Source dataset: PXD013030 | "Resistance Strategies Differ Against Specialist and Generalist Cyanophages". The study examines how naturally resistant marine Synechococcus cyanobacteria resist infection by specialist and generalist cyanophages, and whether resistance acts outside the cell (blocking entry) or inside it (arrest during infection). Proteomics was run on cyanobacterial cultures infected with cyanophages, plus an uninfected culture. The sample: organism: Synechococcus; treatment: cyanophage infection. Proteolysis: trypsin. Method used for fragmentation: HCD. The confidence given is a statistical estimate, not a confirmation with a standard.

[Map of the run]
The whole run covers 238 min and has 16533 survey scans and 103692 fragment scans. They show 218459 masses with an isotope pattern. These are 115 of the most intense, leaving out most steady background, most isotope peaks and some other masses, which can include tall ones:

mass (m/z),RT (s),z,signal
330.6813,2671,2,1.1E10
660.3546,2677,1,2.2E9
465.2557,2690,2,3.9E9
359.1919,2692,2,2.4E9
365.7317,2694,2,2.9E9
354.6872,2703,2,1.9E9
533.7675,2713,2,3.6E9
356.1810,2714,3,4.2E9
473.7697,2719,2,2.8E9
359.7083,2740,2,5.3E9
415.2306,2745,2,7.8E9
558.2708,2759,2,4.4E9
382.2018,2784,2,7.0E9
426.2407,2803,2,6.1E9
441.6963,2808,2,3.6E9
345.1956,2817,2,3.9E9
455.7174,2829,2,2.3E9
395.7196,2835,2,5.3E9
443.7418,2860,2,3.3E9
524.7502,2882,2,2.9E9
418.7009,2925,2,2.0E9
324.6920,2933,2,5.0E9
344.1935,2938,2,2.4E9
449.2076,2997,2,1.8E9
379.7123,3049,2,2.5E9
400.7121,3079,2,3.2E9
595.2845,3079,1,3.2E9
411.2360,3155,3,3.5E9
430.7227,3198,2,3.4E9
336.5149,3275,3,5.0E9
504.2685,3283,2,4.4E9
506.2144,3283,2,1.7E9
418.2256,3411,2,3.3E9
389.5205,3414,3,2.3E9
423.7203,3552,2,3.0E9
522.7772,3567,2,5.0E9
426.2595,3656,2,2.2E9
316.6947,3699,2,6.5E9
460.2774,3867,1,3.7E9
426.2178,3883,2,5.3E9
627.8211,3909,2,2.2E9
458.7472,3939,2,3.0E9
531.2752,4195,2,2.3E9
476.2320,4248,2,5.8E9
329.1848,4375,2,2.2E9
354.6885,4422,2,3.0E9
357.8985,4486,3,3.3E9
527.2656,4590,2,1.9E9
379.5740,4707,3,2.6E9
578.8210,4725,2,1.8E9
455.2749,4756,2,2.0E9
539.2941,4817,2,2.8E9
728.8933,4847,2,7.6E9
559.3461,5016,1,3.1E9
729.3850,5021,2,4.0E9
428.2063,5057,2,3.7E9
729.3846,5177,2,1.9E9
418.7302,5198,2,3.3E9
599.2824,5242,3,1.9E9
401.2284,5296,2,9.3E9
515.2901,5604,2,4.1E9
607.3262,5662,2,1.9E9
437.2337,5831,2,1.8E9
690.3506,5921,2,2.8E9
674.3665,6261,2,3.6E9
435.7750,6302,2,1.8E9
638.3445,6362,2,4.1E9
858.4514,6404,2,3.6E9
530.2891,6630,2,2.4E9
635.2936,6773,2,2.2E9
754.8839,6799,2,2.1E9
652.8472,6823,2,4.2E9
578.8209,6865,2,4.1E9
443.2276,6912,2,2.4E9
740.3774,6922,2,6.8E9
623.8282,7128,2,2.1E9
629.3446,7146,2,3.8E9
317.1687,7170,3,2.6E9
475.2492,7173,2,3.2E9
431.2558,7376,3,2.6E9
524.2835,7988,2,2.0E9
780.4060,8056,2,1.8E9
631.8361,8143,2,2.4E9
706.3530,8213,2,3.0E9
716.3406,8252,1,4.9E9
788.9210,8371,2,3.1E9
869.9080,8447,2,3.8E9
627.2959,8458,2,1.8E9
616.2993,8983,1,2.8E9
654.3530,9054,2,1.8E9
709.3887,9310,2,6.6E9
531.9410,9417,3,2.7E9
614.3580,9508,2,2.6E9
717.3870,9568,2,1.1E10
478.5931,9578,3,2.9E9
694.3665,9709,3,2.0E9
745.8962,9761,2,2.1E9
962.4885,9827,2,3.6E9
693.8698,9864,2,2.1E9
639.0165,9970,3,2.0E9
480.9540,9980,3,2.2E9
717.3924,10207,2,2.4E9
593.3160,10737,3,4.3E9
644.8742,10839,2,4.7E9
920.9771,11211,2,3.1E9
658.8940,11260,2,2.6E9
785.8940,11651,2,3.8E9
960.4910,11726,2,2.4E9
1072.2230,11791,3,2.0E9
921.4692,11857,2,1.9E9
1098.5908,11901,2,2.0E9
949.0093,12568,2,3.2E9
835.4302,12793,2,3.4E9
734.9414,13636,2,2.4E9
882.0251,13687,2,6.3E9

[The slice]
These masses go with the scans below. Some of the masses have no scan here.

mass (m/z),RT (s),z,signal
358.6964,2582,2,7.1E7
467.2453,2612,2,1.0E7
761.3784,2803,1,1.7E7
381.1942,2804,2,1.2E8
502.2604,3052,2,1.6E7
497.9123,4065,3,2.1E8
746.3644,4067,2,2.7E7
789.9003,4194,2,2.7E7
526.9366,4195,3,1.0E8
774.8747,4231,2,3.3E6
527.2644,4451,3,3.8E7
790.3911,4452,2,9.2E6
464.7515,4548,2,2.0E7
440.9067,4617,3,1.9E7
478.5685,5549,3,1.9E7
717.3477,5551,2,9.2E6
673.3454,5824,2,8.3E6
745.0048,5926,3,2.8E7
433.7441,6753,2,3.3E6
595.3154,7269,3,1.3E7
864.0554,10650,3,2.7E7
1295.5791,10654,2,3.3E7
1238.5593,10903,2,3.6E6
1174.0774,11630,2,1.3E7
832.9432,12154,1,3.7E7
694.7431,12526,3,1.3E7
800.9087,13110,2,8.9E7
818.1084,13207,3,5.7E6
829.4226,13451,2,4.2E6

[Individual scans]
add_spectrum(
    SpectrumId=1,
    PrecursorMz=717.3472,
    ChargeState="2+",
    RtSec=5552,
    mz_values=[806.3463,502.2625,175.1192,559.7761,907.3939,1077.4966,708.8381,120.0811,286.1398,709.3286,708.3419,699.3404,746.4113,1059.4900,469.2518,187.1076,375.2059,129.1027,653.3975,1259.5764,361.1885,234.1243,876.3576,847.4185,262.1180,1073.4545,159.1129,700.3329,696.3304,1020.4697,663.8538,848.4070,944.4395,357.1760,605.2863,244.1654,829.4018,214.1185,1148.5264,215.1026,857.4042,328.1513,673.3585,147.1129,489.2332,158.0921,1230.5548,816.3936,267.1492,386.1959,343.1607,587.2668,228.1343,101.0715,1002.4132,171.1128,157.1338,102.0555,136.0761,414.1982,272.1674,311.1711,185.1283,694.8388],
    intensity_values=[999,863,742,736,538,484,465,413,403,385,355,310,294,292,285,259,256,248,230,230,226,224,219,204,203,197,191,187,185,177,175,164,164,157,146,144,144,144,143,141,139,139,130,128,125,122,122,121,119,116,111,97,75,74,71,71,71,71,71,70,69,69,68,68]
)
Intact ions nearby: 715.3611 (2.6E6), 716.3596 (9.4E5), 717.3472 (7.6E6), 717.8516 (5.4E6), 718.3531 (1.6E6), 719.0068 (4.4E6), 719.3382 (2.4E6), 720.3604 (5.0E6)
Putative peptide: SVEDRLETEAER
Confidence: 0.99
Fragment assignments: 502.2625 = y8^2; 175.1192 = y1; 559.7761 = y9^2; 708.8381 = prec-17^2; 708.3419 = prec-18^2; 1059.4900 = b9; 187.1076 = b2; 375.2059 = y3; 1259.5764 = b11; 847.4185 = y7; 159.1129 = a2; 605.2863 = y5; 829.4018 = b7; 158.0921 = y1-17; 1230.5548 = y10-17; 102.0555 = immonium E

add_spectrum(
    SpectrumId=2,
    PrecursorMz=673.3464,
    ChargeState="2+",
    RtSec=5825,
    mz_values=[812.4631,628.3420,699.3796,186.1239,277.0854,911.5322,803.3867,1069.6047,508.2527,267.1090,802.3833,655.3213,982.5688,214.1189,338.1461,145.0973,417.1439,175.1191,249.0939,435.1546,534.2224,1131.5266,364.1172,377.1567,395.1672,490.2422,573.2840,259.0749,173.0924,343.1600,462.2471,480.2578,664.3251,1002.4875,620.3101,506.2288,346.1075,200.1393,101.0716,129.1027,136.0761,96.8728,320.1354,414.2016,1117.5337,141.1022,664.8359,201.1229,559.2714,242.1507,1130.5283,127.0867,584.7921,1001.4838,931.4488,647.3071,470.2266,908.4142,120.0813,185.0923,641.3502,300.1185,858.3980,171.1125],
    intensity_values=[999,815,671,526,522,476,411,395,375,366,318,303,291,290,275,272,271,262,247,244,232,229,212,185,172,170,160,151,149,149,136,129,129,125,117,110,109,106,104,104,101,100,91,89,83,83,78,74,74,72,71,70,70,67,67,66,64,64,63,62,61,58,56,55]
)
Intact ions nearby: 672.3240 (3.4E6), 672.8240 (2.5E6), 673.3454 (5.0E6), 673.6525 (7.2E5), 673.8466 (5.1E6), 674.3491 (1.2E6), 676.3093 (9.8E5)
Putative peptide: M[Oxidation]ESAVLAPVQER
Confidence: 0.99
Fragment assignments: 812.4631 = y7; 628.3420 = y5; 699.3796 = y6; 277.0854 = b2; 911.5322 = y8; 1069.6047 = y10; 982.5688 = y9; 417.1439 = b4-18; 175.1191 = y1; 249.0939 = a2; 435.1546 = b4; 534.2224 = b5; 364.1172 = b3; 259.0749 = b2-18; 506.2288 = a5; 346.1075 = b3-18; 101.0716 = immonium Q; 664.8359 = prec-17^2; 647.3071 = b6; 470.2266 = b5-64; 300.1185 = b3-64; 171.1125 = AV internal

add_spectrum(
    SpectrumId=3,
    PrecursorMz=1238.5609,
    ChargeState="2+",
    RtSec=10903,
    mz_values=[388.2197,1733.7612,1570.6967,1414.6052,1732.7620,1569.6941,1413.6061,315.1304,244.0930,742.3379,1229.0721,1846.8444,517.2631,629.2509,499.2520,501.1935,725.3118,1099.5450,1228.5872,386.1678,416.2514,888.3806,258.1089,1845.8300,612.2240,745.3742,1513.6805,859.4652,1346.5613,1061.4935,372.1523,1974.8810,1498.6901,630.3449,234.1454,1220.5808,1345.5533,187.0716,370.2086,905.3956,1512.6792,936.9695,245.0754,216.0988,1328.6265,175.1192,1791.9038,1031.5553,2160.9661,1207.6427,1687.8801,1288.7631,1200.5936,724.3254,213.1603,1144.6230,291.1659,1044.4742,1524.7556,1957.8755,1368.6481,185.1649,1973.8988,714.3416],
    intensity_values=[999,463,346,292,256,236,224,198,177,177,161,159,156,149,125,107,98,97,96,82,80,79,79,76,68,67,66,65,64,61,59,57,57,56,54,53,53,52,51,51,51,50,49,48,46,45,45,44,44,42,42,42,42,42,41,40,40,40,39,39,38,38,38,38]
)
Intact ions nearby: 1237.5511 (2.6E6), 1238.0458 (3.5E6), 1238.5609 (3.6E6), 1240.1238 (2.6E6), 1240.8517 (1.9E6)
Putative peptide: NEAGEQIYGVCSTYLCDIEPGSK
Confidence: 0.99
Fragment assignments: 388.2197 = y4; 315.1304 = b3; 244.0930 = b2; 742.3379 = b7; 517.2631 = y5; 629.2509 = b6; 499.2520 = y5-18; 501.1935 = b5; 725.3118 = b7-17; 386.1678 = AGEQ internal; 888.3806 = b8-17; 258.1089 = EQ internal; 612.2240 = b6-17; 745.3742 = y7; 1061.4935 = b10; 372.1523 = b4; 630.3449 = y6; 234.1454 = y2; 187.0716 = GE internal; 370.2086 = y4-18; 905.3956 = b8; 216.0988 = a2; 724.3254 = b7-18; 291.1659 = y3; 1044.4742 = b10-17; 714.3416 = a7

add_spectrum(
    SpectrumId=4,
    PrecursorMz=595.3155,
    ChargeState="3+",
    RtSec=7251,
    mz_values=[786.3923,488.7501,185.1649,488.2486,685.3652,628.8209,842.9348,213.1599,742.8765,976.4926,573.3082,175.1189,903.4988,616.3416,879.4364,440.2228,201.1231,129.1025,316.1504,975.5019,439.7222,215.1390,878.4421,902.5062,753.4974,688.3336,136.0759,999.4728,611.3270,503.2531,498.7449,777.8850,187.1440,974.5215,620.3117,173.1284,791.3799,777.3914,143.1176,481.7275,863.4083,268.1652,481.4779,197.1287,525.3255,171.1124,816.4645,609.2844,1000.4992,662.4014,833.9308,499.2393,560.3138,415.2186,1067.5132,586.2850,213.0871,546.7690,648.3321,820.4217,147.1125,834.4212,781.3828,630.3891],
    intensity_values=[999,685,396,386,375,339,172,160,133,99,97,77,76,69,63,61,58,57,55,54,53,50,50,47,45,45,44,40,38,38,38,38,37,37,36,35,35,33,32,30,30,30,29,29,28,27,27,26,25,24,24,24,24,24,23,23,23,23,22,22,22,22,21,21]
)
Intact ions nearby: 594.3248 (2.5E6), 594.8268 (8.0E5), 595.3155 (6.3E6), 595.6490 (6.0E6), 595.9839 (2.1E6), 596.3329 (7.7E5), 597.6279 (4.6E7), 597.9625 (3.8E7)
Putative peptide: VLSDLPSRLDDQAQAR
Confidence: 0.99
Fragment assignments: 786.3923 = y14^2; 185.1649 = a2; 685.3652 = y12^2; 628.8209 = y11^2; 842.9348 = y15^2; 213.1599 = b2; 742.8765 = y13^2; 573.3082 = y5; 175.1189 = y1; 201.1231 = LS internal; 316.1504 = LSD internal; 688.3336 = y6; 777.8850 = y14-17^2; 620.3117 = y11-17^2; 173.1284 = LS-28 internal; 777.3914 = y14-18^2; 833.9308 = y15-18^2; 415.2186 = b4; 834.4212 = y15-17^2

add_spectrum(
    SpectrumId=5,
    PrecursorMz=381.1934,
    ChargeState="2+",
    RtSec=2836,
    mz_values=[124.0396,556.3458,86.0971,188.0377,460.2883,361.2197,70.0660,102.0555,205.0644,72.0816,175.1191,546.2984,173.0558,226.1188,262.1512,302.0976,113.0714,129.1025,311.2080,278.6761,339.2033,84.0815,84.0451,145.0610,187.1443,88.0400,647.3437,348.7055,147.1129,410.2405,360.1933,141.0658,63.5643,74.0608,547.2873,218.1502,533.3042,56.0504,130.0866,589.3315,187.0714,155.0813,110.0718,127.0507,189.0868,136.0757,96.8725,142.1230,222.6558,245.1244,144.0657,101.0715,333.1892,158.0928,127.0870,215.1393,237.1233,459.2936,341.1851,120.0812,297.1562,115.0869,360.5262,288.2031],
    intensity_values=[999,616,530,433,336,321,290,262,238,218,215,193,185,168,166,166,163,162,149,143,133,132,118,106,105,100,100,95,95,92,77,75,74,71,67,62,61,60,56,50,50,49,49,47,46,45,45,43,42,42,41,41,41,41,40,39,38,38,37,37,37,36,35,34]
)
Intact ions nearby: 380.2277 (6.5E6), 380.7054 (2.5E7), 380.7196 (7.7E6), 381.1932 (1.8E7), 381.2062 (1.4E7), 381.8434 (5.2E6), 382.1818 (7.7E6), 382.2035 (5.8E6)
Putative peptide: DGEVVSR
Confidence: 0.99
Fragment assignments: 460.2883 = y4; 361.2197 = y3; 102.0555 = immonium E; 72.0816 = immonium V; 175.1191 = y1; 173.0558 = b2; 262.1512 = y2; 302.0976 = b3; 84.0451 = immonium E-18; 145.0610 = a2; 88.0400 = a1; 589.3315 = y5; 245.1244 = y2-17; 158.0928 = y1-17

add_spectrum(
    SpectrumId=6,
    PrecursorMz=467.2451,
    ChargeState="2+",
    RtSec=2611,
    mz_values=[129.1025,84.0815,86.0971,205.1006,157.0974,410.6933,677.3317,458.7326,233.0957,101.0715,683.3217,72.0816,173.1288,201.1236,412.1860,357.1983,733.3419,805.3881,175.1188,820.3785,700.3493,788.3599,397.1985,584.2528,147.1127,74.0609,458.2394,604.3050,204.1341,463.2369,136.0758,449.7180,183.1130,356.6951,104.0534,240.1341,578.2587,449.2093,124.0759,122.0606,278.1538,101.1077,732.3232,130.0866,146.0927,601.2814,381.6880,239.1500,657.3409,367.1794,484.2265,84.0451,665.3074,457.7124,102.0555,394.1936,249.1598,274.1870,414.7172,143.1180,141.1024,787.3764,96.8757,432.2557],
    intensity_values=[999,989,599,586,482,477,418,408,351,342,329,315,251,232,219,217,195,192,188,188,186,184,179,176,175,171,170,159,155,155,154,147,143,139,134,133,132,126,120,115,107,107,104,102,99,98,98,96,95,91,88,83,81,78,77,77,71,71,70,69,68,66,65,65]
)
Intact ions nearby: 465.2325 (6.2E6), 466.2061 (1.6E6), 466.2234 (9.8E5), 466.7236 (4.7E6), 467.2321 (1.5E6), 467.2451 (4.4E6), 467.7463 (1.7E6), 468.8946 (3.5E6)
Putative peptide: KQVDGQMK
Confidence: 0.99
Fragment assignments: 129.1025 = y1-18; 84.0815 = immonium K-17; 677.3317 = y6; 458.7326 = prec-17^2; 101.0715 = immonium Q; 72.0816 = immonium V; 805.3881 = y7; 788.3599 = y7-17; 147.1127 = y1; 458.2394 = prec-18^2; 463.2369 = y4; 104.0534 = immonium M; 240.1341 = b2-17; 578.2587 = y5; 278.1538 = y2; 101.1077 = a1; 130.0866 = y1-17; 239.1500 = b2-18; 84.0451 = immonium Q-17; 394.1936 = b7^2; 787.3764 = b7

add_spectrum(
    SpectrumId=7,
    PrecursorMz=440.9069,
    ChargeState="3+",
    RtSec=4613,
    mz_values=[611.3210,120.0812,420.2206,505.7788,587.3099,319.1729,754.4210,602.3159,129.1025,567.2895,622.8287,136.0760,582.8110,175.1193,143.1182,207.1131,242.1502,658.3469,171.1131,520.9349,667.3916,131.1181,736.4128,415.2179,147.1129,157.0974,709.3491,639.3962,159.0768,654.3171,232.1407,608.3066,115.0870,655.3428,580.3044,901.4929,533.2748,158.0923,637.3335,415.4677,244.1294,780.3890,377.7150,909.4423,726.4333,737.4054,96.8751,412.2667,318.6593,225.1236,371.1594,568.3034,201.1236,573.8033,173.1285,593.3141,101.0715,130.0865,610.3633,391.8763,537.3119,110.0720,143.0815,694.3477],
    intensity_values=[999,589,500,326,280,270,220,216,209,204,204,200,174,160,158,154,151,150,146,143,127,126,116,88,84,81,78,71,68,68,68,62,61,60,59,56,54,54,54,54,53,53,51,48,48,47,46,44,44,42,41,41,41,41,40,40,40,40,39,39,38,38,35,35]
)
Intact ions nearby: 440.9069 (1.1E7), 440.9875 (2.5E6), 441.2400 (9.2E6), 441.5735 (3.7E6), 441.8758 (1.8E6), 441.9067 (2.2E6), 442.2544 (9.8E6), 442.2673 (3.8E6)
Putative peptide: VGVRPSASFTSGR
Confidence: 0.99
Fragment assignments: 611.3210 = y12^2; 120.0812 = immonium F; 420.2206 = y4; 319.1729 = y3; 754.4210 = b8; 602.3159 = y12-18^2; 129.1025 = a2; 567.2895 = y5; 582.8110 = y11^2; 175.1193 = y1; 667.3916 = b7; 736.4128 = b8-18; 157.0974 = b2; 639.3962 = a7; 159.0768 = SA internal; 654.3171 = y6; 232.1407 = y2; 901.4929 = b9; 533.2748 = y10^2; 158.0923 = y1-17; 377.7150 = b8^2; 909.4423 = y9; 412.2667 = b4; 318.6593 = y6-18^2; 573.8033 = b12^2

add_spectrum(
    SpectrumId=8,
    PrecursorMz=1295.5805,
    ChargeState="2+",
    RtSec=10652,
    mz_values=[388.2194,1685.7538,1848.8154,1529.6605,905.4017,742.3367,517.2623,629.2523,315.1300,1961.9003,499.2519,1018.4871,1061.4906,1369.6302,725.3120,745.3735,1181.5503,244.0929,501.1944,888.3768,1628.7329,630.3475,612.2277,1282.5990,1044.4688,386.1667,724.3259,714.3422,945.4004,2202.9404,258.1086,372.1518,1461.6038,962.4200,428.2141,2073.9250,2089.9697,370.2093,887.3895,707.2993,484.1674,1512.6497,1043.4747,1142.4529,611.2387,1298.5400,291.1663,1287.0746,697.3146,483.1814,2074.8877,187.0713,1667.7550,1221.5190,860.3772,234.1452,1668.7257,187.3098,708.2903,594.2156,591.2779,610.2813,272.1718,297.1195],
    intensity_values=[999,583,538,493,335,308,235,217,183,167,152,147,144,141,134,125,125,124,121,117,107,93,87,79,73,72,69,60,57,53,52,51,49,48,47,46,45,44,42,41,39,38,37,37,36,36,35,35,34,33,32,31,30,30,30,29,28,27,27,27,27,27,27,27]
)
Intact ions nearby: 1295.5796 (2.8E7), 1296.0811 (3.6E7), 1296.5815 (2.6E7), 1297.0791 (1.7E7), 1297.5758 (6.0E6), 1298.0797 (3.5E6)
Against scan 3, the neutral mass is about 114.04 Da heavier. The peaks in common include that scan's b8, b10, y2, y3, y4, y5, y6 and y7.
Putative peptide: NEAGEQIYGVC[Carbamidomethyl]STYLC[Carbamidomethyl]DIEPGSK
Confidence: 0.99
Fragment assignments: 388.2194 = y4; 1685.7538 = b15; 1848.8154 = y16; 1529.6605 = y13; 905.4017 = b8; 742.3367 = b7; 517.2623 = y5; 629.2523 = b6; 315.1300 = b3; 1961.9003 = y17; 499.2519 = y5-18; 1018.4871 = y9; 1061.4906 = b10; 1369.6302 = y12; 725.3120 = b7-17; 745.3735 = y7; 1181.5503 = y10; 244.0929 = b2; 501.1944 = b5; 888.3768 = b8-17; 1628.7329 = y14; 630.3475 = y6; 612.2277 = b6-17; 1282.5990 = y11; 1044.4688 = b10-17; 386.1667 = AGEQ internal; 724.3259 = b7-18; 714.3422 = a7; 945.4004 = b9-17; 2202.9404 = b19; 258.1086 = EQ internal; 372.1518 = b4; 962.4200 = b9; 428.2141 = GEQI internal; 2089.9697 = y18; 370.2093 = y4-18; 887.3895 = b8-18; 484.1674 = b5-17; 1043.4747 = b10-18; 611.2387 = b6-18; 291.1663 = y3; 1287.0746 = prec-17^2; 483.1814 = b5-18; 187.0713 = GE internal; 1221.5190 = b11; 234.1452 = y2; 1668.7257 = b15-17; 297.1195 = b3-18

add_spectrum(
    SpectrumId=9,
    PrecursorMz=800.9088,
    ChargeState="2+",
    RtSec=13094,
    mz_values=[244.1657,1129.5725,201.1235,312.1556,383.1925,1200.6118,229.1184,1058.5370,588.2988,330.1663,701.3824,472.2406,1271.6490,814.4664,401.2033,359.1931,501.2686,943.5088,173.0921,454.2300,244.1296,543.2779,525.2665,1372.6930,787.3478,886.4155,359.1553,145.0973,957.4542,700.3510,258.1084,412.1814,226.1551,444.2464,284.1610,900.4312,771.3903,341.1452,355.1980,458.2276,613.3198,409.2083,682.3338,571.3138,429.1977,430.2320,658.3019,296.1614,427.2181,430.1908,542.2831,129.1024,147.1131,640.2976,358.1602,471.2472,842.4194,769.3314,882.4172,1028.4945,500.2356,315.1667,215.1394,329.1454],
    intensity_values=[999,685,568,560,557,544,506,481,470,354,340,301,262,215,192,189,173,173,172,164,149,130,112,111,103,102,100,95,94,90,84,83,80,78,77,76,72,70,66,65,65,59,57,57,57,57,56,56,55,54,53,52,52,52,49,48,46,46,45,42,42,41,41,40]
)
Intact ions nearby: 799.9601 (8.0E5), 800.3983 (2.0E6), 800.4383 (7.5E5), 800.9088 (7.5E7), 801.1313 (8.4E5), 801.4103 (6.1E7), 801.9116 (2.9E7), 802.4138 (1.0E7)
Putative peptide: DLTAAADELLSAADPK
Confidence: 0.99
Fragment assignments: 244.1657 = y2; 1129.5725 = y11; 201.1235 = a2; 312.1556 = b3-18; 383.1925 = b4-18; 1200.6118 = y12; 229.1184 = b2; 1058.5370 = y10; 588.2988 = y6; 330.1663 = b3; 701.3824 = y7; 472.2406 = b5; 1271.6490 = y13; 814.4664 = y8; 401.2033 = b4; 359.1931 = y3; 501.2686 = y5; 943.5088 = y9; 173.0921 = TA internal; 454.2300 = b5-18; 244.1296 = TAA internal; 543.2779 = b6; 525.2665 = b6-18; 1372.6930 = y14; 787.3478 = b8; 145.0973 = TA-28 internal; 258.1084 = AAD internal; 226.1551 = y2-18; 444.2464 = a5; 900.4312 = b9; 429.1977 = ADEL internal; 430.2320 = y4; 658.3019 = b7; 129.1024 = y1-18; 147.1131 = y1; 640.2976 = b7-18; 358.1602 = DEL internal; 471.2472 = DELL internal; 769.3314 = b8-18; 882.4172 = b9-18; 315.1667 = TAAA internal; 215.1394 = LT internal; 329.1454 = AAAD internal

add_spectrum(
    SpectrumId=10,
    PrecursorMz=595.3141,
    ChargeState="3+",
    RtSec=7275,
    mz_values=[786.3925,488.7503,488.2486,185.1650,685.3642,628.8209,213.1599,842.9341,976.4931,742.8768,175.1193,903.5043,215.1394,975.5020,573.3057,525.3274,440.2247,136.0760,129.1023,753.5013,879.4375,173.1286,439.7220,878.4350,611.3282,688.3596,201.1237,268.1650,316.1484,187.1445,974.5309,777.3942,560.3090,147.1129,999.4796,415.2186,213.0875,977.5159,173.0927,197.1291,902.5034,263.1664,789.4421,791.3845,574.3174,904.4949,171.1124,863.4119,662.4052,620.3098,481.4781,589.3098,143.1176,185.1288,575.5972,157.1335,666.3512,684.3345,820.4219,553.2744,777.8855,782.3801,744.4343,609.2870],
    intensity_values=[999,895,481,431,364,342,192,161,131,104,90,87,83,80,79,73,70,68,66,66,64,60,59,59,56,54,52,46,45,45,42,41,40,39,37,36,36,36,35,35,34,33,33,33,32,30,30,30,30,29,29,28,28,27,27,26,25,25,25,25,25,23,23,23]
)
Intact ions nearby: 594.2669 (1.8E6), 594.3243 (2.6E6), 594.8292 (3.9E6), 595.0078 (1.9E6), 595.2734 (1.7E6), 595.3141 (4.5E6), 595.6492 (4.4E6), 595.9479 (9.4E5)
The same precursor as scan 4 and at about the same time. Shared peaks include that scan's b4, y1, y5, y11^2, y12^2, y13^2, y14^2 and y15^2.
Putative peptide: VLSDLPSRLDDQAQAR
Confidence: 0.90
Fragment assignments: 786.3925 = y14^2; 185.1650 = a2; 685.3642 = y12^2; 628.8209 = y11^2; 213.1599 = b2; 842.9341 = y15^2; 742.8768 = y13^2; 175.1193 = y1; 573.3057 = y5; 173.1286 = LS-28 internal; 201.1237 = LS internal; 316.1484 = LSD internal; 777.3942 = y14-18^2; 415.2186 = b4; 620.3098 = y11-17^2; 589.3098 = prec-18^3; 684.3345 = PSRLDD internal; 777.8855 = y14-17^2

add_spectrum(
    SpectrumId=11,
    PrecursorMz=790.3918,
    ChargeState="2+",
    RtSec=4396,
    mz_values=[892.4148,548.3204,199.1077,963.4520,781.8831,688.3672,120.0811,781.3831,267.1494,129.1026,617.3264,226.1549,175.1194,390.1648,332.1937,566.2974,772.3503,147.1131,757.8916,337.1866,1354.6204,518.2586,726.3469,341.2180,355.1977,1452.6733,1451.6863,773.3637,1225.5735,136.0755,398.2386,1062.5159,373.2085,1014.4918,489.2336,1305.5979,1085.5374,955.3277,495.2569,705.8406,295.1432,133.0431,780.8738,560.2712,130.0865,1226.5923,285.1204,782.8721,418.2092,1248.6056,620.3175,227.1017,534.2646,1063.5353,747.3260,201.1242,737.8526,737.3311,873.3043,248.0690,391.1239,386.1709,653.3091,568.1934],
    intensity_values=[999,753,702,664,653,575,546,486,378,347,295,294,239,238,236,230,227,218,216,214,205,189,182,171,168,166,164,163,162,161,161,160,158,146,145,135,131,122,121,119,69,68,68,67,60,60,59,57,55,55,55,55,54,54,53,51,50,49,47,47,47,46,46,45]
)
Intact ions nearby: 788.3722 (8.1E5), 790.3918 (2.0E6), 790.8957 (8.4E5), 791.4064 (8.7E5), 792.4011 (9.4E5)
Putative peptide: KPEYVAPGGN[Deamidated]AYGQK
Confidence: 0.95
Fragment assignments: 892.4148 = y9; 199.1077 = PE-28 internal; 963.4520 = y10; 781.8831 = prec-17^2; 688.3672 = b6; 781.3831 = prec-18^2; 129.1026 = y1-18; 617.3264 = b5; 226.1549 = b2; 390.1648 = PEY internal; 332.1937 = y3; 566.2974 = y5; 147.1131 = y1; 337.1866 = b3-18; 1354.6204 = y13; 518.2586 = b4; 726.3469 = y14^2; 355.1977 = b3; 1451.6863 = y14; 1225.5735 = y12; 136.0755 = immonium Y; 1062.5159 = y11; 1014.4918 = b10; 489.2336 = PEYV internal; 1305.5979 = b13; 1085.5374 = b11; 495.2569 = y4; 560.2712 = PEYVA internal; 130.0865 = y1-17; 1248.6056 = b12; 227.1017 = PE internal; 534.2646 = b11-18^2; 653.3091 = b13^2

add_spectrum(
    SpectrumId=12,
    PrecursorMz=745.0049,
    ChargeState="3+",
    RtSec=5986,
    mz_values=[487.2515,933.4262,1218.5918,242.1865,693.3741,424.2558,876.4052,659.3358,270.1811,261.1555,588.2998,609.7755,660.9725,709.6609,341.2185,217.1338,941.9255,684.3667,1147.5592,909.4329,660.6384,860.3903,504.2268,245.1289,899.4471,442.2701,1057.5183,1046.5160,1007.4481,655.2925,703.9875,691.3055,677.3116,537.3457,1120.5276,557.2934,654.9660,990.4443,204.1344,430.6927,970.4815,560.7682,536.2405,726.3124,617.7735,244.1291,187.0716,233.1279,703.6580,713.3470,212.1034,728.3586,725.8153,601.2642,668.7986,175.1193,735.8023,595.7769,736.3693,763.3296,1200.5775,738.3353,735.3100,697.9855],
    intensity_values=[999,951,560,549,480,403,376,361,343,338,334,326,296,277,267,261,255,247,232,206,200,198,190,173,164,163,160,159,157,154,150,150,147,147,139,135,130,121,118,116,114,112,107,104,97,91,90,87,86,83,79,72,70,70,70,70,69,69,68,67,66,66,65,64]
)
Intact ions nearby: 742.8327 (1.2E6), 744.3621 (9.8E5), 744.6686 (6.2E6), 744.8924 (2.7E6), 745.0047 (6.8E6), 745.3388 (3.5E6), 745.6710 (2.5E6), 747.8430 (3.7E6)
Putative peptide: none found

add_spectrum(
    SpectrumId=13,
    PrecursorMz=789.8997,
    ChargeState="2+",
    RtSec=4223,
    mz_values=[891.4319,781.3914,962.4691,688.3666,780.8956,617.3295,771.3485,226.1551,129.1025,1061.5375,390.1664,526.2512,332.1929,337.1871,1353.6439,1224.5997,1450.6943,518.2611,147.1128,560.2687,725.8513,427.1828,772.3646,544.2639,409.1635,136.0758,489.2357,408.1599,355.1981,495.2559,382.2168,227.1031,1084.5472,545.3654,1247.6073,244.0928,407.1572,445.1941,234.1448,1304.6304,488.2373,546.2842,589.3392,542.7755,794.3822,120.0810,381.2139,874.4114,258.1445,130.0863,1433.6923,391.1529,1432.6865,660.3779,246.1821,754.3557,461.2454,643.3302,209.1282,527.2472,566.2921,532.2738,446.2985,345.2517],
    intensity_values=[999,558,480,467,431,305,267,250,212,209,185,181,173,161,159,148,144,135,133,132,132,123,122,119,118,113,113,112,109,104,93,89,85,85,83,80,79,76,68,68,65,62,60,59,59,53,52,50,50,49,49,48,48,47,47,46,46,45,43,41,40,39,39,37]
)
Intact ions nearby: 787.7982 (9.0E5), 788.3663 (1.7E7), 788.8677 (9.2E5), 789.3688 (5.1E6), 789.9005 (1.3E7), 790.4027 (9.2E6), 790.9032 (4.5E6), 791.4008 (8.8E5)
Relative to scan 11, this peptide measures about 0.98 Da lighter. The peaks in common include scan 11's b3, b4, b5, b6, y1, y3, y4 and y5. Moved by the same mass: scan 11's b11 to 1084.5472, b12 to 1247.6073, b13 to 1304.6304, y9 to 891.4319, y10 to 962.4691.
Putative peptide: KPEYVAPGGNAYGQK
Confidence: 0.99
Fragment assignments: 891.4319 = y9; 781.3914 = prec-17^2; 962.4691 = y10; 688.3666 = b6; 780.8956 = prec-18^2; 617.3295 = b5; 226.1551 = b2; 129.1025 = y1-18; 1061.5375 = y11; 390.1664 = PEY internal; 332.1929 = y3; 337.1871 = b3-18; 1353.6439 = y13; 1224.5997 = y12; 1450.6943 = y14; 518.2611 = b4; 147.1128 = y1; 560.2687 = PEYVA internal; 725.8513 = y14^2; 136.0758 = immonium Y; 489.2357 = PEYV internal; 355.1981 = b3; 495.2559 = y4; 227.1031 = PE internal; 1084.5472 = b11; 1247.6073 = b12; 1304.6304 = b13; 542.7755 = b11^2; 794.3822 = y8; 874.4114 = y9-17; 258.1445 = y2-17; 130.0863 = y1-17; 1433.6923 = b14 isotope; 1432.6865 = b14; 209.1282 = b2-17; 566.2921 = y5

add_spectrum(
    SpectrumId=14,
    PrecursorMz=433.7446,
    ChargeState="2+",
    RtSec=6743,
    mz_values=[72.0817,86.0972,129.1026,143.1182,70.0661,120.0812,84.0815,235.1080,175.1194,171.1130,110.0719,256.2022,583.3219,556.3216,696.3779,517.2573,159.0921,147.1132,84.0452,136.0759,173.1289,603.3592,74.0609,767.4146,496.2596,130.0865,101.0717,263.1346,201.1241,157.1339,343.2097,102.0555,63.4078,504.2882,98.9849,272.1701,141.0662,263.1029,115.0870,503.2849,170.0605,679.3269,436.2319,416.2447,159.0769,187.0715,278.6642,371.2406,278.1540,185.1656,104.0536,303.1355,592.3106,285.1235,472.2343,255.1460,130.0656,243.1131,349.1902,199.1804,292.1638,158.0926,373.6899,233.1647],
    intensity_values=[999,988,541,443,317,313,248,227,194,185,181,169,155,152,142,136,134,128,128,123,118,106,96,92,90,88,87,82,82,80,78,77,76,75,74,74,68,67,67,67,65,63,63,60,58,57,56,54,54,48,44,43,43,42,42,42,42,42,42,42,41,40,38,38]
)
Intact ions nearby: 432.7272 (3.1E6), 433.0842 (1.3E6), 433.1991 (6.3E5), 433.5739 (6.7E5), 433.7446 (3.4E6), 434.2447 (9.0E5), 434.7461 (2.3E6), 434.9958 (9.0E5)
Putative peptide: VATVFAMK
Confidence: 0.99
Fragment assignments: 72.0817 = immonium V; 129.1026 = y1-18; 143.1182 = a2; 120.0812 = immonium F; 84.0815 = immonium K-17; 171.1130 = b2; 696.3779 = y6; 147.1132 = y1; 74.0609 = immonium T; 767.4146 = y7; 496.2596 = y4; 130.0865 = y1-17; 278.1540 = y2; 104.0536 = immonium M; 349.1902 = y3

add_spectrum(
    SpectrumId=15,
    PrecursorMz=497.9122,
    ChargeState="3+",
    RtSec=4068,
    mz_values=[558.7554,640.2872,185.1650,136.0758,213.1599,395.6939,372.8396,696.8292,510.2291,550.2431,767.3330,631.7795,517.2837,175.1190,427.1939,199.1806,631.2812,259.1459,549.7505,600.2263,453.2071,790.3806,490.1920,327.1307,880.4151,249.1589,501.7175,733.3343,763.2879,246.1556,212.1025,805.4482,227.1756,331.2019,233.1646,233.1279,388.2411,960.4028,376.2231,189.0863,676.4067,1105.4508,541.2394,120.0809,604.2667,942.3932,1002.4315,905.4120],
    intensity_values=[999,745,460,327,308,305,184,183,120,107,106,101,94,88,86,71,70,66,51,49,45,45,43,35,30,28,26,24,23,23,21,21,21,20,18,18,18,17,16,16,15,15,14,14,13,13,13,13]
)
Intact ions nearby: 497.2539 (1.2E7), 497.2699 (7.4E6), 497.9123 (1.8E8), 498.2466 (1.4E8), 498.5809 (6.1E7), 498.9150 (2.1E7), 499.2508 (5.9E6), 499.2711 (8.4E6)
Putative peptide: VLYPNDGTDEGRR
Confidence: 0.99
Fragment assignments: 558.7554 = y10^2; 640.2872 = y11^2; 185.1650 = a2; 136.0758 = immonium Y; 213.1599 = b2; 395.6939 = y7^2; 372.8396 = y10^3; 696.8292 = y12^2; 510.2291 = y9^2; 550.2431 = y10-17^2; 631.7795 = y11-17^2; 517.2837 = y4; 175.1190 = y1; 427.1939 = y11^3; 631.2812 = y11-18^2; 259.1459 = y4^2; 549.7505 = y10-18^2; 600.2263 = PNDGTD internal; 453.2071 = y8^2; 790.3806 = y7; 490.1920 = YPND internal; 327.1307 = PND internal; 501.7175 = y9-17^2; 212.1025 = PN internal; 388.2411 = y3; 376.2231 = b3; 1002.4315 = y9-17; 905.4120 = y8

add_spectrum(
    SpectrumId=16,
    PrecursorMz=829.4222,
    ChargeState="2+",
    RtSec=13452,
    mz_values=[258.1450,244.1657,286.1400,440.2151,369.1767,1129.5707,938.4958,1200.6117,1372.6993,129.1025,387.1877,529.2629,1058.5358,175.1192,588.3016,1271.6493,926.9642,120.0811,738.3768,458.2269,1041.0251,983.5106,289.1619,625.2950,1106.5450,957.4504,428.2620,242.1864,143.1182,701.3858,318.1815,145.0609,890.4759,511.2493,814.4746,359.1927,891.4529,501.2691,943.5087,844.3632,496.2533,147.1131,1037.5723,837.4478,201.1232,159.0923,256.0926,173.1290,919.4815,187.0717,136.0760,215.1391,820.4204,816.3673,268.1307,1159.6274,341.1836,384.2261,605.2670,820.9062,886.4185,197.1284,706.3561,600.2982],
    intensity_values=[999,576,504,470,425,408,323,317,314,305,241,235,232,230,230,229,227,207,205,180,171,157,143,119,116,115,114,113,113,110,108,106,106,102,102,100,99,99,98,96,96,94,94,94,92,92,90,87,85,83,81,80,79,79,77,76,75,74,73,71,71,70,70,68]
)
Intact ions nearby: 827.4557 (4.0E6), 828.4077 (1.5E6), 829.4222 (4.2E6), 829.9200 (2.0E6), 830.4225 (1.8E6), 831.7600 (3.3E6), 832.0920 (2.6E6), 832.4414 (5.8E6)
Against scan 9, the neutral mass is about 57.03 Da heavier. The peaks in common include that scan's y7, y8, y9, y10, y11, y12, y13 and y14. Moved by the same mass: scan 9's b2 to 286.1400, b3 to 387.1877, b4 to 458.2269, b5 to 529.2629, b6 to 600.2982.
Putative peptide: [Carbamidomethyl]-DLTAAADELLSAADPK
Confidence: 0.65
Close rivals: D[Carbamidomethyl]LTAAADELLSAADPK (0.10)
These differ only in where the modification sits.
Fragment assignments, assuming the first: 258.1450 = a2; 244.1657 = y2; 286.1400 = b2; 440.2151 = b4-18; 369.1767 = b3-18; 1129.5707 = y11; 1200.6117 = y12; 1372.6993 = y14; 129.1025 = y1-18; 387.1877 = b3; 529.2629 = b5; 1058.5358 = y10; 588.3016 = y6; 1271.6493 = y13; 458.2269 = b4; 957.4504 = b9; 701.3858 = y7; 145.0609 = a1; 511.2493 = b5-18; 814.4746 = y8; 359.1927 = y3; 501.2691 = y5; 943.5087 = y9; 844.3632 = b8; 147.1131 = y1; 201.1232 = LS internal; 173.1290 = LS-28 internal; 187.0717 = AD internal; 215.1391 = LT internal; 820.4204 = prec-18^2; 268.1307 = b2-18; 341.1836 = y3-18; 820.9062 = prec-17^2; 197.1284 = LT-18 internal; 600.2982 = b6

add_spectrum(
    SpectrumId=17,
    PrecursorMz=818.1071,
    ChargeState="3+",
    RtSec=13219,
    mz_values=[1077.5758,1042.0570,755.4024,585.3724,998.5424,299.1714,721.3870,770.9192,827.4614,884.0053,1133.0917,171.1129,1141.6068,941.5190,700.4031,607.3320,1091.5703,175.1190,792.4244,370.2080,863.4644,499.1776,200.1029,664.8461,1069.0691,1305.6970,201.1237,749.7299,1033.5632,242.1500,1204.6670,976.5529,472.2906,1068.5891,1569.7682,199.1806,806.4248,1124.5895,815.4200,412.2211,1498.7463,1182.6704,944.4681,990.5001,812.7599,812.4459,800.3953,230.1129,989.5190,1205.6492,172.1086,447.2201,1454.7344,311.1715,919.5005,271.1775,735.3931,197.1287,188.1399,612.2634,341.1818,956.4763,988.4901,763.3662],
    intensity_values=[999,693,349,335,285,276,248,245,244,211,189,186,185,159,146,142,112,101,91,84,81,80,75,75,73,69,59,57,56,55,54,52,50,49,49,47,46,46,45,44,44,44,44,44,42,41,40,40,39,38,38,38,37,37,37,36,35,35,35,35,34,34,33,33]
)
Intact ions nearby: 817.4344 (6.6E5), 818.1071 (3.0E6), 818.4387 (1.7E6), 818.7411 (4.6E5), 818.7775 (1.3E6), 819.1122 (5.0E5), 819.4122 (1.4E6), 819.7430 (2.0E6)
Putative peptide: GLQASNDLLVLDRLEDDLPTVR
Confidence: 0.99
Fragment assignments: 1077.5758 = y19^2; 1042.0570 = y18^2; 585.3724 = y5; 998.5424 = y17^2; 299.1714 = b3; 721.3870 = y12^2; 770.9192 = y13^2; 827.4614 = y14^2; 884.0053 = y15^2; 1133.0917 = y20-17^2; 171.1129 = b2; 1141.6068 = y20^2; 941.5190 = y16^2; 700.4031 = y6; 607.3320 = y10^2; 175.1190 = y1; 370.2080 = b4; 200.1029 = QA internal; 664.8461 = y11^2; 1069.0691 = y19-17^2; 201.1237 = TV internal; 242.1500 = LQ internal; 472.2906 = y4; 815.4200 = y7; 944.4681 = y8; 172.1086 = QA-28 internal; 271.1775 = a3

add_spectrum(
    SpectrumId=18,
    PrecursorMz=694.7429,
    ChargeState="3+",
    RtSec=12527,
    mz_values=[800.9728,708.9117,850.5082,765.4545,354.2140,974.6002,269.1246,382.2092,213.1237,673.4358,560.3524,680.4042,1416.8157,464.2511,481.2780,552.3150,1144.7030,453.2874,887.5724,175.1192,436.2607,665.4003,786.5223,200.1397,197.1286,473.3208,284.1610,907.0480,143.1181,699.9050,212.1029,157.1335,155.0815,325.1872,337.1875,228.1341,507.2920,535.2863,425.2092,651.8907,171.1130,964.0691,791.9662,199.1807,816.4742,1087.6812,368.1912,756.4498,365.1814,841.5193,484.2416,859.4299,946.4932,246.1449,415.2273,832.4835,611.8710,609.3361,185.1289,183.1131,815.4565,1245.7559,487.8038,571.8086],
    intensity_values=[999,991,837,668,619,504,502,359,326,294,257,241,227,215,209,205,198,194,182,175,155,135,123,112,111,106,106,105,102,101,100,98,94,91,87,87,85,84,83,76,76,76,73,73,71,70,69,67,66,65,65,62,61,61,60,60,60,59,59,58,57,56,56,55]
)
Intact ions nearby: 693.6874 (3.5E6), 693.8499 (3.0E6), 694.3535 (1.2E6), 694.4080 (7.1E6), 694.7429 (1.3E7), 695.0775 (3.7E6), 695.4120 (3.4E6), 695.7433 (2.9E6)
Putative peptide: GPNIVAIGGGTGLSTLLSGLKR via the M+1 peak
Confidence: 0.99
Fragment assignments: 800.9728 = y17^2; 708.9117 = y15^2; 850.5082 = y18^2; 765.4545 = y16^2; 354.2140 = a4; 974.6002 = y9; 269.1246 = b3; 382.2092 = b4; 673.4358 = y6; 560.3524 = y5; 680.4042 = y14^2; 1416.8157 = y15; 464.2511 = b5-17; 481.2780 = b5; 552.3150 = b6; 1144.7030 = y11; 887.5724 = y8; 175.1192 = y1; 665.4003 = b7; 786.5223 = y7; 200.1397 = y3-17^2; 473.3208 = y4; 907.0480 = y19^2; 143.1181 = VA-28 internal; 699.9050 = y15-18^2; 212.1029 = PN internal; 157.1335 = AI-28 internal; 155.0815 = b2; 325.1872 = PNI internal; 228.1341 = NI internal; 535.2863 = b6-17; 651.8907 = y13^2; 171.1130 = VA internal; 964.0691 = y20^2; 791.9662 = y17-18^2; 1087.6812 = y10; 756.4498 = y16-18^2; 365.1814 = b4-17; 185.1289 = AI internal; 1245.7559 = y12; 487.8038 = y9^2

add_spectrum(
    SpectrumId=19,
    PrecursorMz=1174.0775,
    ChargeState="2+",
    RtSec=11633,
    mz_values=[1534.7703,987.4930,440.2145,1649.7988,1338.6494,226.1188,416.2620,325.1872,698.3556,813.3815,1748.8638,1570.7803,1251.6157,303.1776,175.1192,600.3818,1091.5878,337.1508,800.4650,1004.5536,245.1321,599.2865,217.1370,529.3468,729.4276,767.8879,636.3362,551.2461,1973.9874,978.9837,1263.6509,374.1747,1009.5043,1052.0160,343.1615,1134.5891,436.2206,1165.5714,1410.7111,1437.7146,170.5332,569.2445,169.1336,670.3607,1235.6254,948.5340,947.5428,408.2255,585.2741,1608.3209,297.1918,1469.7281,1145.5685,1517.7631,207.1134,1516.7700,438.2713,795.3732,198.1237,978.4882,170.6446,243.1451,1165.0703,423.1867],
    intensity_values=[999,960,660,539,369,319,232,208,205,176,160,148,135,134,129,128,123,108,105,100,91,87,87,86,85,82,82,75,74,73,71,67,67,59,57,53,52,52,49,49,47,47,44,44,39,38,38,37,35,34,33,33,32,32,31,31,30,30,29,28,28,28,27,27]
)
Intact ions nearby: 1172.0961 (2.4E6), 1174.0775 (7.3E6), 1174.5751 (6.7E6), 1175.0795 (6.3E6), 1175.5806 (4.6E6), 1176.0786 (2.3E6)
Putative peptide: LMEPQVDPVSC[Carbamidomethyl]SGFAEAIIQR
Confidence: 0.99
Fragment assignments: 1534.7703 = y14; 987.4930 = y18^2; 440.2145 = PQVD internal; 1649.7988 = y15; 1338.6494 = y12; 226.1188 = PQ internal; 416.2620 = y3; 325.1872 = PQV internal; 698.3556 = b6; 813.3815 = b7; 1748.8638 = y16; 1251.6157 = y11; 303.1776 = y2; 175.1192 = y1; 600.3818 = y5; 1091.5878 = y10; 800.4650 = y7; 1004.5536 = y9; 245.1321 = b2; 599.2865 = b5; 217.1370 = a2; 529.3468 = y4; 729.4276 = y6; 767.8879 = y14^2; 636.3362 = PQVDPV internal; 1973.9874 = y18; 978.9837 = y18-17^2; 374.1747 = b3; 1009.5043 = b9; 1052.0160 = y19^2; 343.1615 = QVD internal; 1165.5714 = prec-17^2; 1437.7146 = y13; 670.3607 = a6; 1517.7631 = y14-18 isotope; 1516.7700 = y14-18; 795.3732 = b7-18; 198.1237 = PQ-28 internal; 978.4882 = y18-18^2; 1165.0703 = prec-18^2

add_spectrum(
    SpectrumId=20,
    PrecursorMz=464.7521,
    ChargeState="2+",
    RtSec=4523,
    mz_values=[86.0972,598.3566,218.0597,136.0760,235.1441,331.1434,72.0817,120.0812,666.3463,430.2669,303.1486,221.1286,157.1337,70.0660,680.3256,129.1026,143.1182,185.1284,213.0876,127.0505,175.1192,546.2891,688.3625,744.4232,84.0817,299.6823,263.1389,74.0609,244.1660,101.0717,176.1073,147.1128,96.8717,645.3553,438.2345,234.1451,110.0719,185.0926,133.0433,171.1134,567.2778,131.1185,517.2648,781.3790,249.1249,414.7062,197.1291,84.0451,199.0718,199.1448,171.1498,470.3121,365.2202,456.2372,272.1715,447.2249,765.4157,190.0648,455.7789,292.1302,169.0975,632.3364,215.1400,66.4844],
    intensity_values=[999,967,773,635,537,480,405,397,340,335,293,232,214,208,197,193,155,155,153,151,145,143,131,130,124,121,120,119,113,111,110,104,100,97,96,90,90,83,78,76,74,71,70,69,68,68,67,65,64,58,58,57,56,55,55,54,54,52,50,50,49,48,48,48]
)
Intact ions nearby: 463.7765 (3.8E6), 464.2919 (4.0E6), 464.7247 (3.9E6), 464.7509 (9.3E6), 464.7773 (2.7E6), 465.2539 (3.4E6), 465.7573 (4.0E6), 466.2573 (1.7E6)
Putative peptide: C[Carbamidomethyl]GIPAPVSK
Confidence: 0.98
Fragment assignments: 86.0972 = immonium L/I; 598.3566 = y6; 218.0597 = b2; 331.1434 = b3; 72.0817 = immonium V; 430.2669 = y4; 303.1486 = a3; 70.0660 = immonium P; 129.1026 = y1-18; 143.1182 = GI-28 internal; 84.0817 = immonium K-17; 299.6823 = y6^2; 147.1128 = y1; 234.1451 = y2; 133.0433 = a1; 171.1134 = GI internal; 197.1291 = PV internal; 365.2202 = PAPV internal; 456.2372 = prec-17^2; 190.0648 = a2; 169.0975 = PA internal

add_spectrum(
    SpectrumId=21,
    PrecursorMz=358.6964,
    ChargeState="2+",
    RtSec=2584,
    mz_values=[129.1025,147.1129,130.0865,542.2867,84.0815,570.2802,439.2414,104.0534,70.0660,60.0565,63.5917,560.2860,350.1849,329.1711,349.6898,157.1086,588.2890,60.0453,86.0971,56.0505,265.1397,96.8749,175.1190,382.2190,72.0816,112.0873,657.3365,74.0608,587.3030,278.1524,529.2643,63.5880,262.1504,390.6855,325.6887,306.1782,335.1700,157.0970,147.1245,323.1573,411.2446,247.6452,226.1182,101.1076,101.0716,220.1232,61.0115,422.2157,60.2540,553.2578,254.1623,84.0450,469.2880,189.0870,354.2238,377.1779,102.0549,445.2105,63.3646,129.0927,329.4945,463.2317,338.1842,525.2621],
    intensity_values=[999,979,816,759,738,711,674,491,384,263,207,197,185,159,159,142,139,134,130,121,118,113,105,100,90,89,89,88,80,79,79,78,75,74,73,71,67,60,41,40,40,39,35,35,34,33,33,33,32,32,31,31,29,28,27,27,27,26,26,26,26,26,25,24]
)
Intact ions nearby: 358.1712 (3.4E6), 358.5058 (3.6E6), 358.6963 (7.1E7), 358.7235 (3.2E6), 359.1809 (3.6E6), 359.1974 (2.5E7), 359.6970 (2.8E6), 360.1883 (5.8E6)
Putative peptide: RPGAGMK
Confidence: 0.99
Fragment assignments: 129.1025 = y1-18; 147.1129 = y1; 130.0865 = y1-17; 542.2867 = a6; 84.0815 = immonium K-17; 570.2802 = b6; 439.2414 = b5; 104.0534 = immonium M; 70.0660 = immonium P; 560.2860 = y6; 350.1849 = prec-17^2; 349.6898 = prec-18^2; 382.2190 = b4; 112.0873 = immonium R-17; 278.1524 = y2; 335.1700 = y3; 411.2446 = a5; 226.1182 = PGA internal; 101.1076 = immonium K; 220.1232 = b5^2; 422.2157 = b5-17; 553.2578 = b6-17; 254.1623 = b2; 354.2238 = a4; 463.2317 = y5

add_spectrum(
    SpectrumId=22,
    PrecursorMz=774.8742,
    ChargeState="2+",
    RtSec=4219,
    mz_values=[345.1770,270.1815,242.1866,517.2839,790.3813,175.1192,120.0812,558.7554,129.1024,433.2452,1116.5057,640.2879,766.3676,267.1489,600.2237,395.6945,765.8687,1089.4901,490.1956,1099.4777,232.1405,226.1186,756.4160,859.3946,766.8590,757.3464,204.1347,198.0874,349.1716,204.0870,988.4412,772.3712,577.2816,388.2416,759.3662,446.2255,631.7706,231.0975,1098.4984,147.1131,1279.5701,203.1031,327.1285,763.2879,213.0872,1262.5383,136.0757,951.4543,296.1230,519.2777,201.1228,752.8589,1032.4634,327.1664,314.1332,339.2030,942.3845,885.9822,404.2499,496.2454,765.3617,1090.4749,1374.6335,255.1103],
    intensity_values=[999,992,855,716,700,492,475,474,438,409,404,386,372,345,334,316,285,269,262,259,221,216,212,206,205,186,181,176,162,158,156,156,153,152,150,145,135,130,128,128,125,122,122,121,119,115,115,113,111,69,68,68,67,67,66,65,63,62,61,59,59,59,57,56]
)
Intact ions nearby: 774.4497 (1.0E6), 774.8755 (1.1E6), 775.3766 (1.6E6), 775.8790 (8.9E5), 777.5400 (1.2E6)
Compared with scan 15, this peptide measures about 57.02 Da heavier. Shared peaks include that scan's y1, y3, y4, y7, y7^2, y10^2 and y11^2. Shifted by that mass: scan 15's b2 to 270.1815, b3 to 433.2452.
Putative peptide: [Carbamidomethyl]-VLYPNDGTDEGRR
Confidence: 0.65
Fragment assignments: 270.1815 = b2; 242.1866 = a2; 517.2839 = y4; 790.3813 = y7; 175.1192 = y1; 558.7554 = y10^2; 129.1024 = a1; 433.2452 = b3; 1116.5057 = y10; 640.2879 = y11^2; 766.3676 = prec-17^2; 600.2237 = PNDGTD internal; 395.6945 = y7^2; 765.8687 = prec-18^2; 490.1956 = YPND internal; 1099.4777 = y10-17; 772.3712 = y7-18; 388.2416 = y3; 759.3662 = b6; 631.7706 = y11-17^2; 1098.4984 = y10-18; 1279.5701 = y11; 327.1285 = PND internal; 1262.5383 = y11-17; 136.0757 = immonium Y; 1032.4634 = b9; 1374.6335 = b12

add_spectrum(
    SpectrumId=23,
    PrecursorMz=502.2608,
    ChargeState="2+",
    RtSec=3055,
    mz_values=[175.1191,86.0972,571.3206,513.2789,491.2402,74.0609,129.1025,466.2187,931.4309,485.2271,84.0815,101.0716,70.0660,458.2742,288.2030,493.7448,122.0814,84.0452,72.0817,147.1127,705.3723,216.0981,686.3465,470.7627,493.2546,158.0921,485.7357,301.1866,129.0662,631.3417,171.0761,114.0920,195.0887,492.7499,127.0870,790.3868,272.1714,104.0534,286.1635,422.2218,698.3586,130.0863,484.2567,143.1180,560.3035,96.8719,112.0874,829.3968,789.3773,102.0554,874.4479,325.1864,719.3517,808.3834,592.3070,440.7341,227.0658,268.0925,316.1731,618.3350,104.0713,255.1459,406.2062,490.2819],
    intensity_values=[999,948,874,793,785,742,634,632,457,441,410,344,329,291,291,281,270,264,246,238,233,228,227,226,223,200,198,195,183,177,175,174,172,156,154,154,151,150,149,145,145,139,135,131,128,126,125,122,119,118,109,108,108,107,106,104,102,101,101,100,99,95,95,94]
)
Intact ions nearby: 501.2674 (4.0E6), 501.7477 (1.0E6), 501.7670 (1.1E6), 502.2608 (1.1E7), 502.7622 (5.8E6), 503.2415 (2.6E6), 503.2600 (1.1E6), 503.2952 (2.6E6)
Putative peptide: [Carbamidomethyl]-RALDQGMR
Confidence: 0.75
Fragment assignments: 175.1191 = y1; 86.0972 = immonium L/I; 513.2789 = b4; 491.2402 = y4; 101.0716 = immonium Q; 493.7448 = prec-17^2; 84.0452 = immonium Q-17; 493.2546 = prec-18^2; 158.0921 = y1-17; 790.3868 = y7; 104.0534 = immonium M; 698.3586 = b6; 112.0874 = immonium R-17; 829.3968 = b7; 719.3517 = y6

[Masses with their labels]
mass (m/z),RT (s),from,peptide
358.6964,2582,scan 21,RPGAGMK
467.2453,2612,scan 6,KQVDGQMK
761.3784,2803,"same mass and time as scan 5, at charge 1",DGEVVSR
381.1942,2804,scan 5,DGEVVSR
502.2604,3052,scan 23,[Carbamidomethyl]-RALDQGMR (uncertain)
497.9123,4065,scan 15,VLYPNDGTDEGRR
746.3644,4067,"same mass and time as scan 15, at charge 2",VLYPNDGTDEGRR
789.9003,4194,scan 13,KPEYVAPGGNAYGQK
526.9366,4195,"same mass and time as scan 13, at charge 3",KPEYVAPGGNAYGQK
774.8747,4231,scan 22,[Carbamidomethyl]-VLYPNDGTDEGRR (uncertain)
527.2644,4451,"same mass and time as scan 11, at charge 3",KPEYVAPGGN[Deamidated]AYGQK
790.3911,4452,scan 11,KPEYVAPGGN[Deamidated]AYGQK
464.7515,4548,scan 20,C[Carbamidomethyl]GIPAPVSK
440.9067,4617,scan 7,VGVRPSASFTSGR
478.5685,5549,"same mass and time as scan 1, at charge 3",SVEDRLETEAER
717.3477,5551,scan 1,SVEDRLETEAER
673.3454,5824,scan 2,M[Oxidation]ESAVLAPVQER
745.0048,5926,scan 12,unknown
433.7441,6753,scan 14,VATVFAMK
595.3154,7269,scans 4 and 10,VLSDLPSRLDDQAQAR
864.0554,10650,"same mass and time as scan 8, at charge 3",NEAGEQIYGVC[Carbamidomethyl]STYLC[Carbamidomethyl]DIEPGSK
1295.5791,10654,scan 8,NEAGEQIYGVC[Carbamidomethyl]STYLC[Carbamidomethyl]DIEPGSK
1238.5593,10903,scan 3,NEAGEQIYGVCSTYLCDIEPGSK
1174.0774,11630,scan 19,LMEPQVDPVSC[Carbamidomethyl]SGFAEAIIQR
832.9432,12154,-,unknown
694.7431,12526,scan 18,GPNIVAIGGGTGLSTLLSGLKR via the M+1 peak
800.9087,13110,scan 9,DLTAAADELLSAADPK
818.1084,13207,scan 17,GLQASNDLLVLDRLEDDLPTVR
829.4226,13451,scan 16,[Carbamidomethyl]-DLTAAADELLSAADPK (uncertain)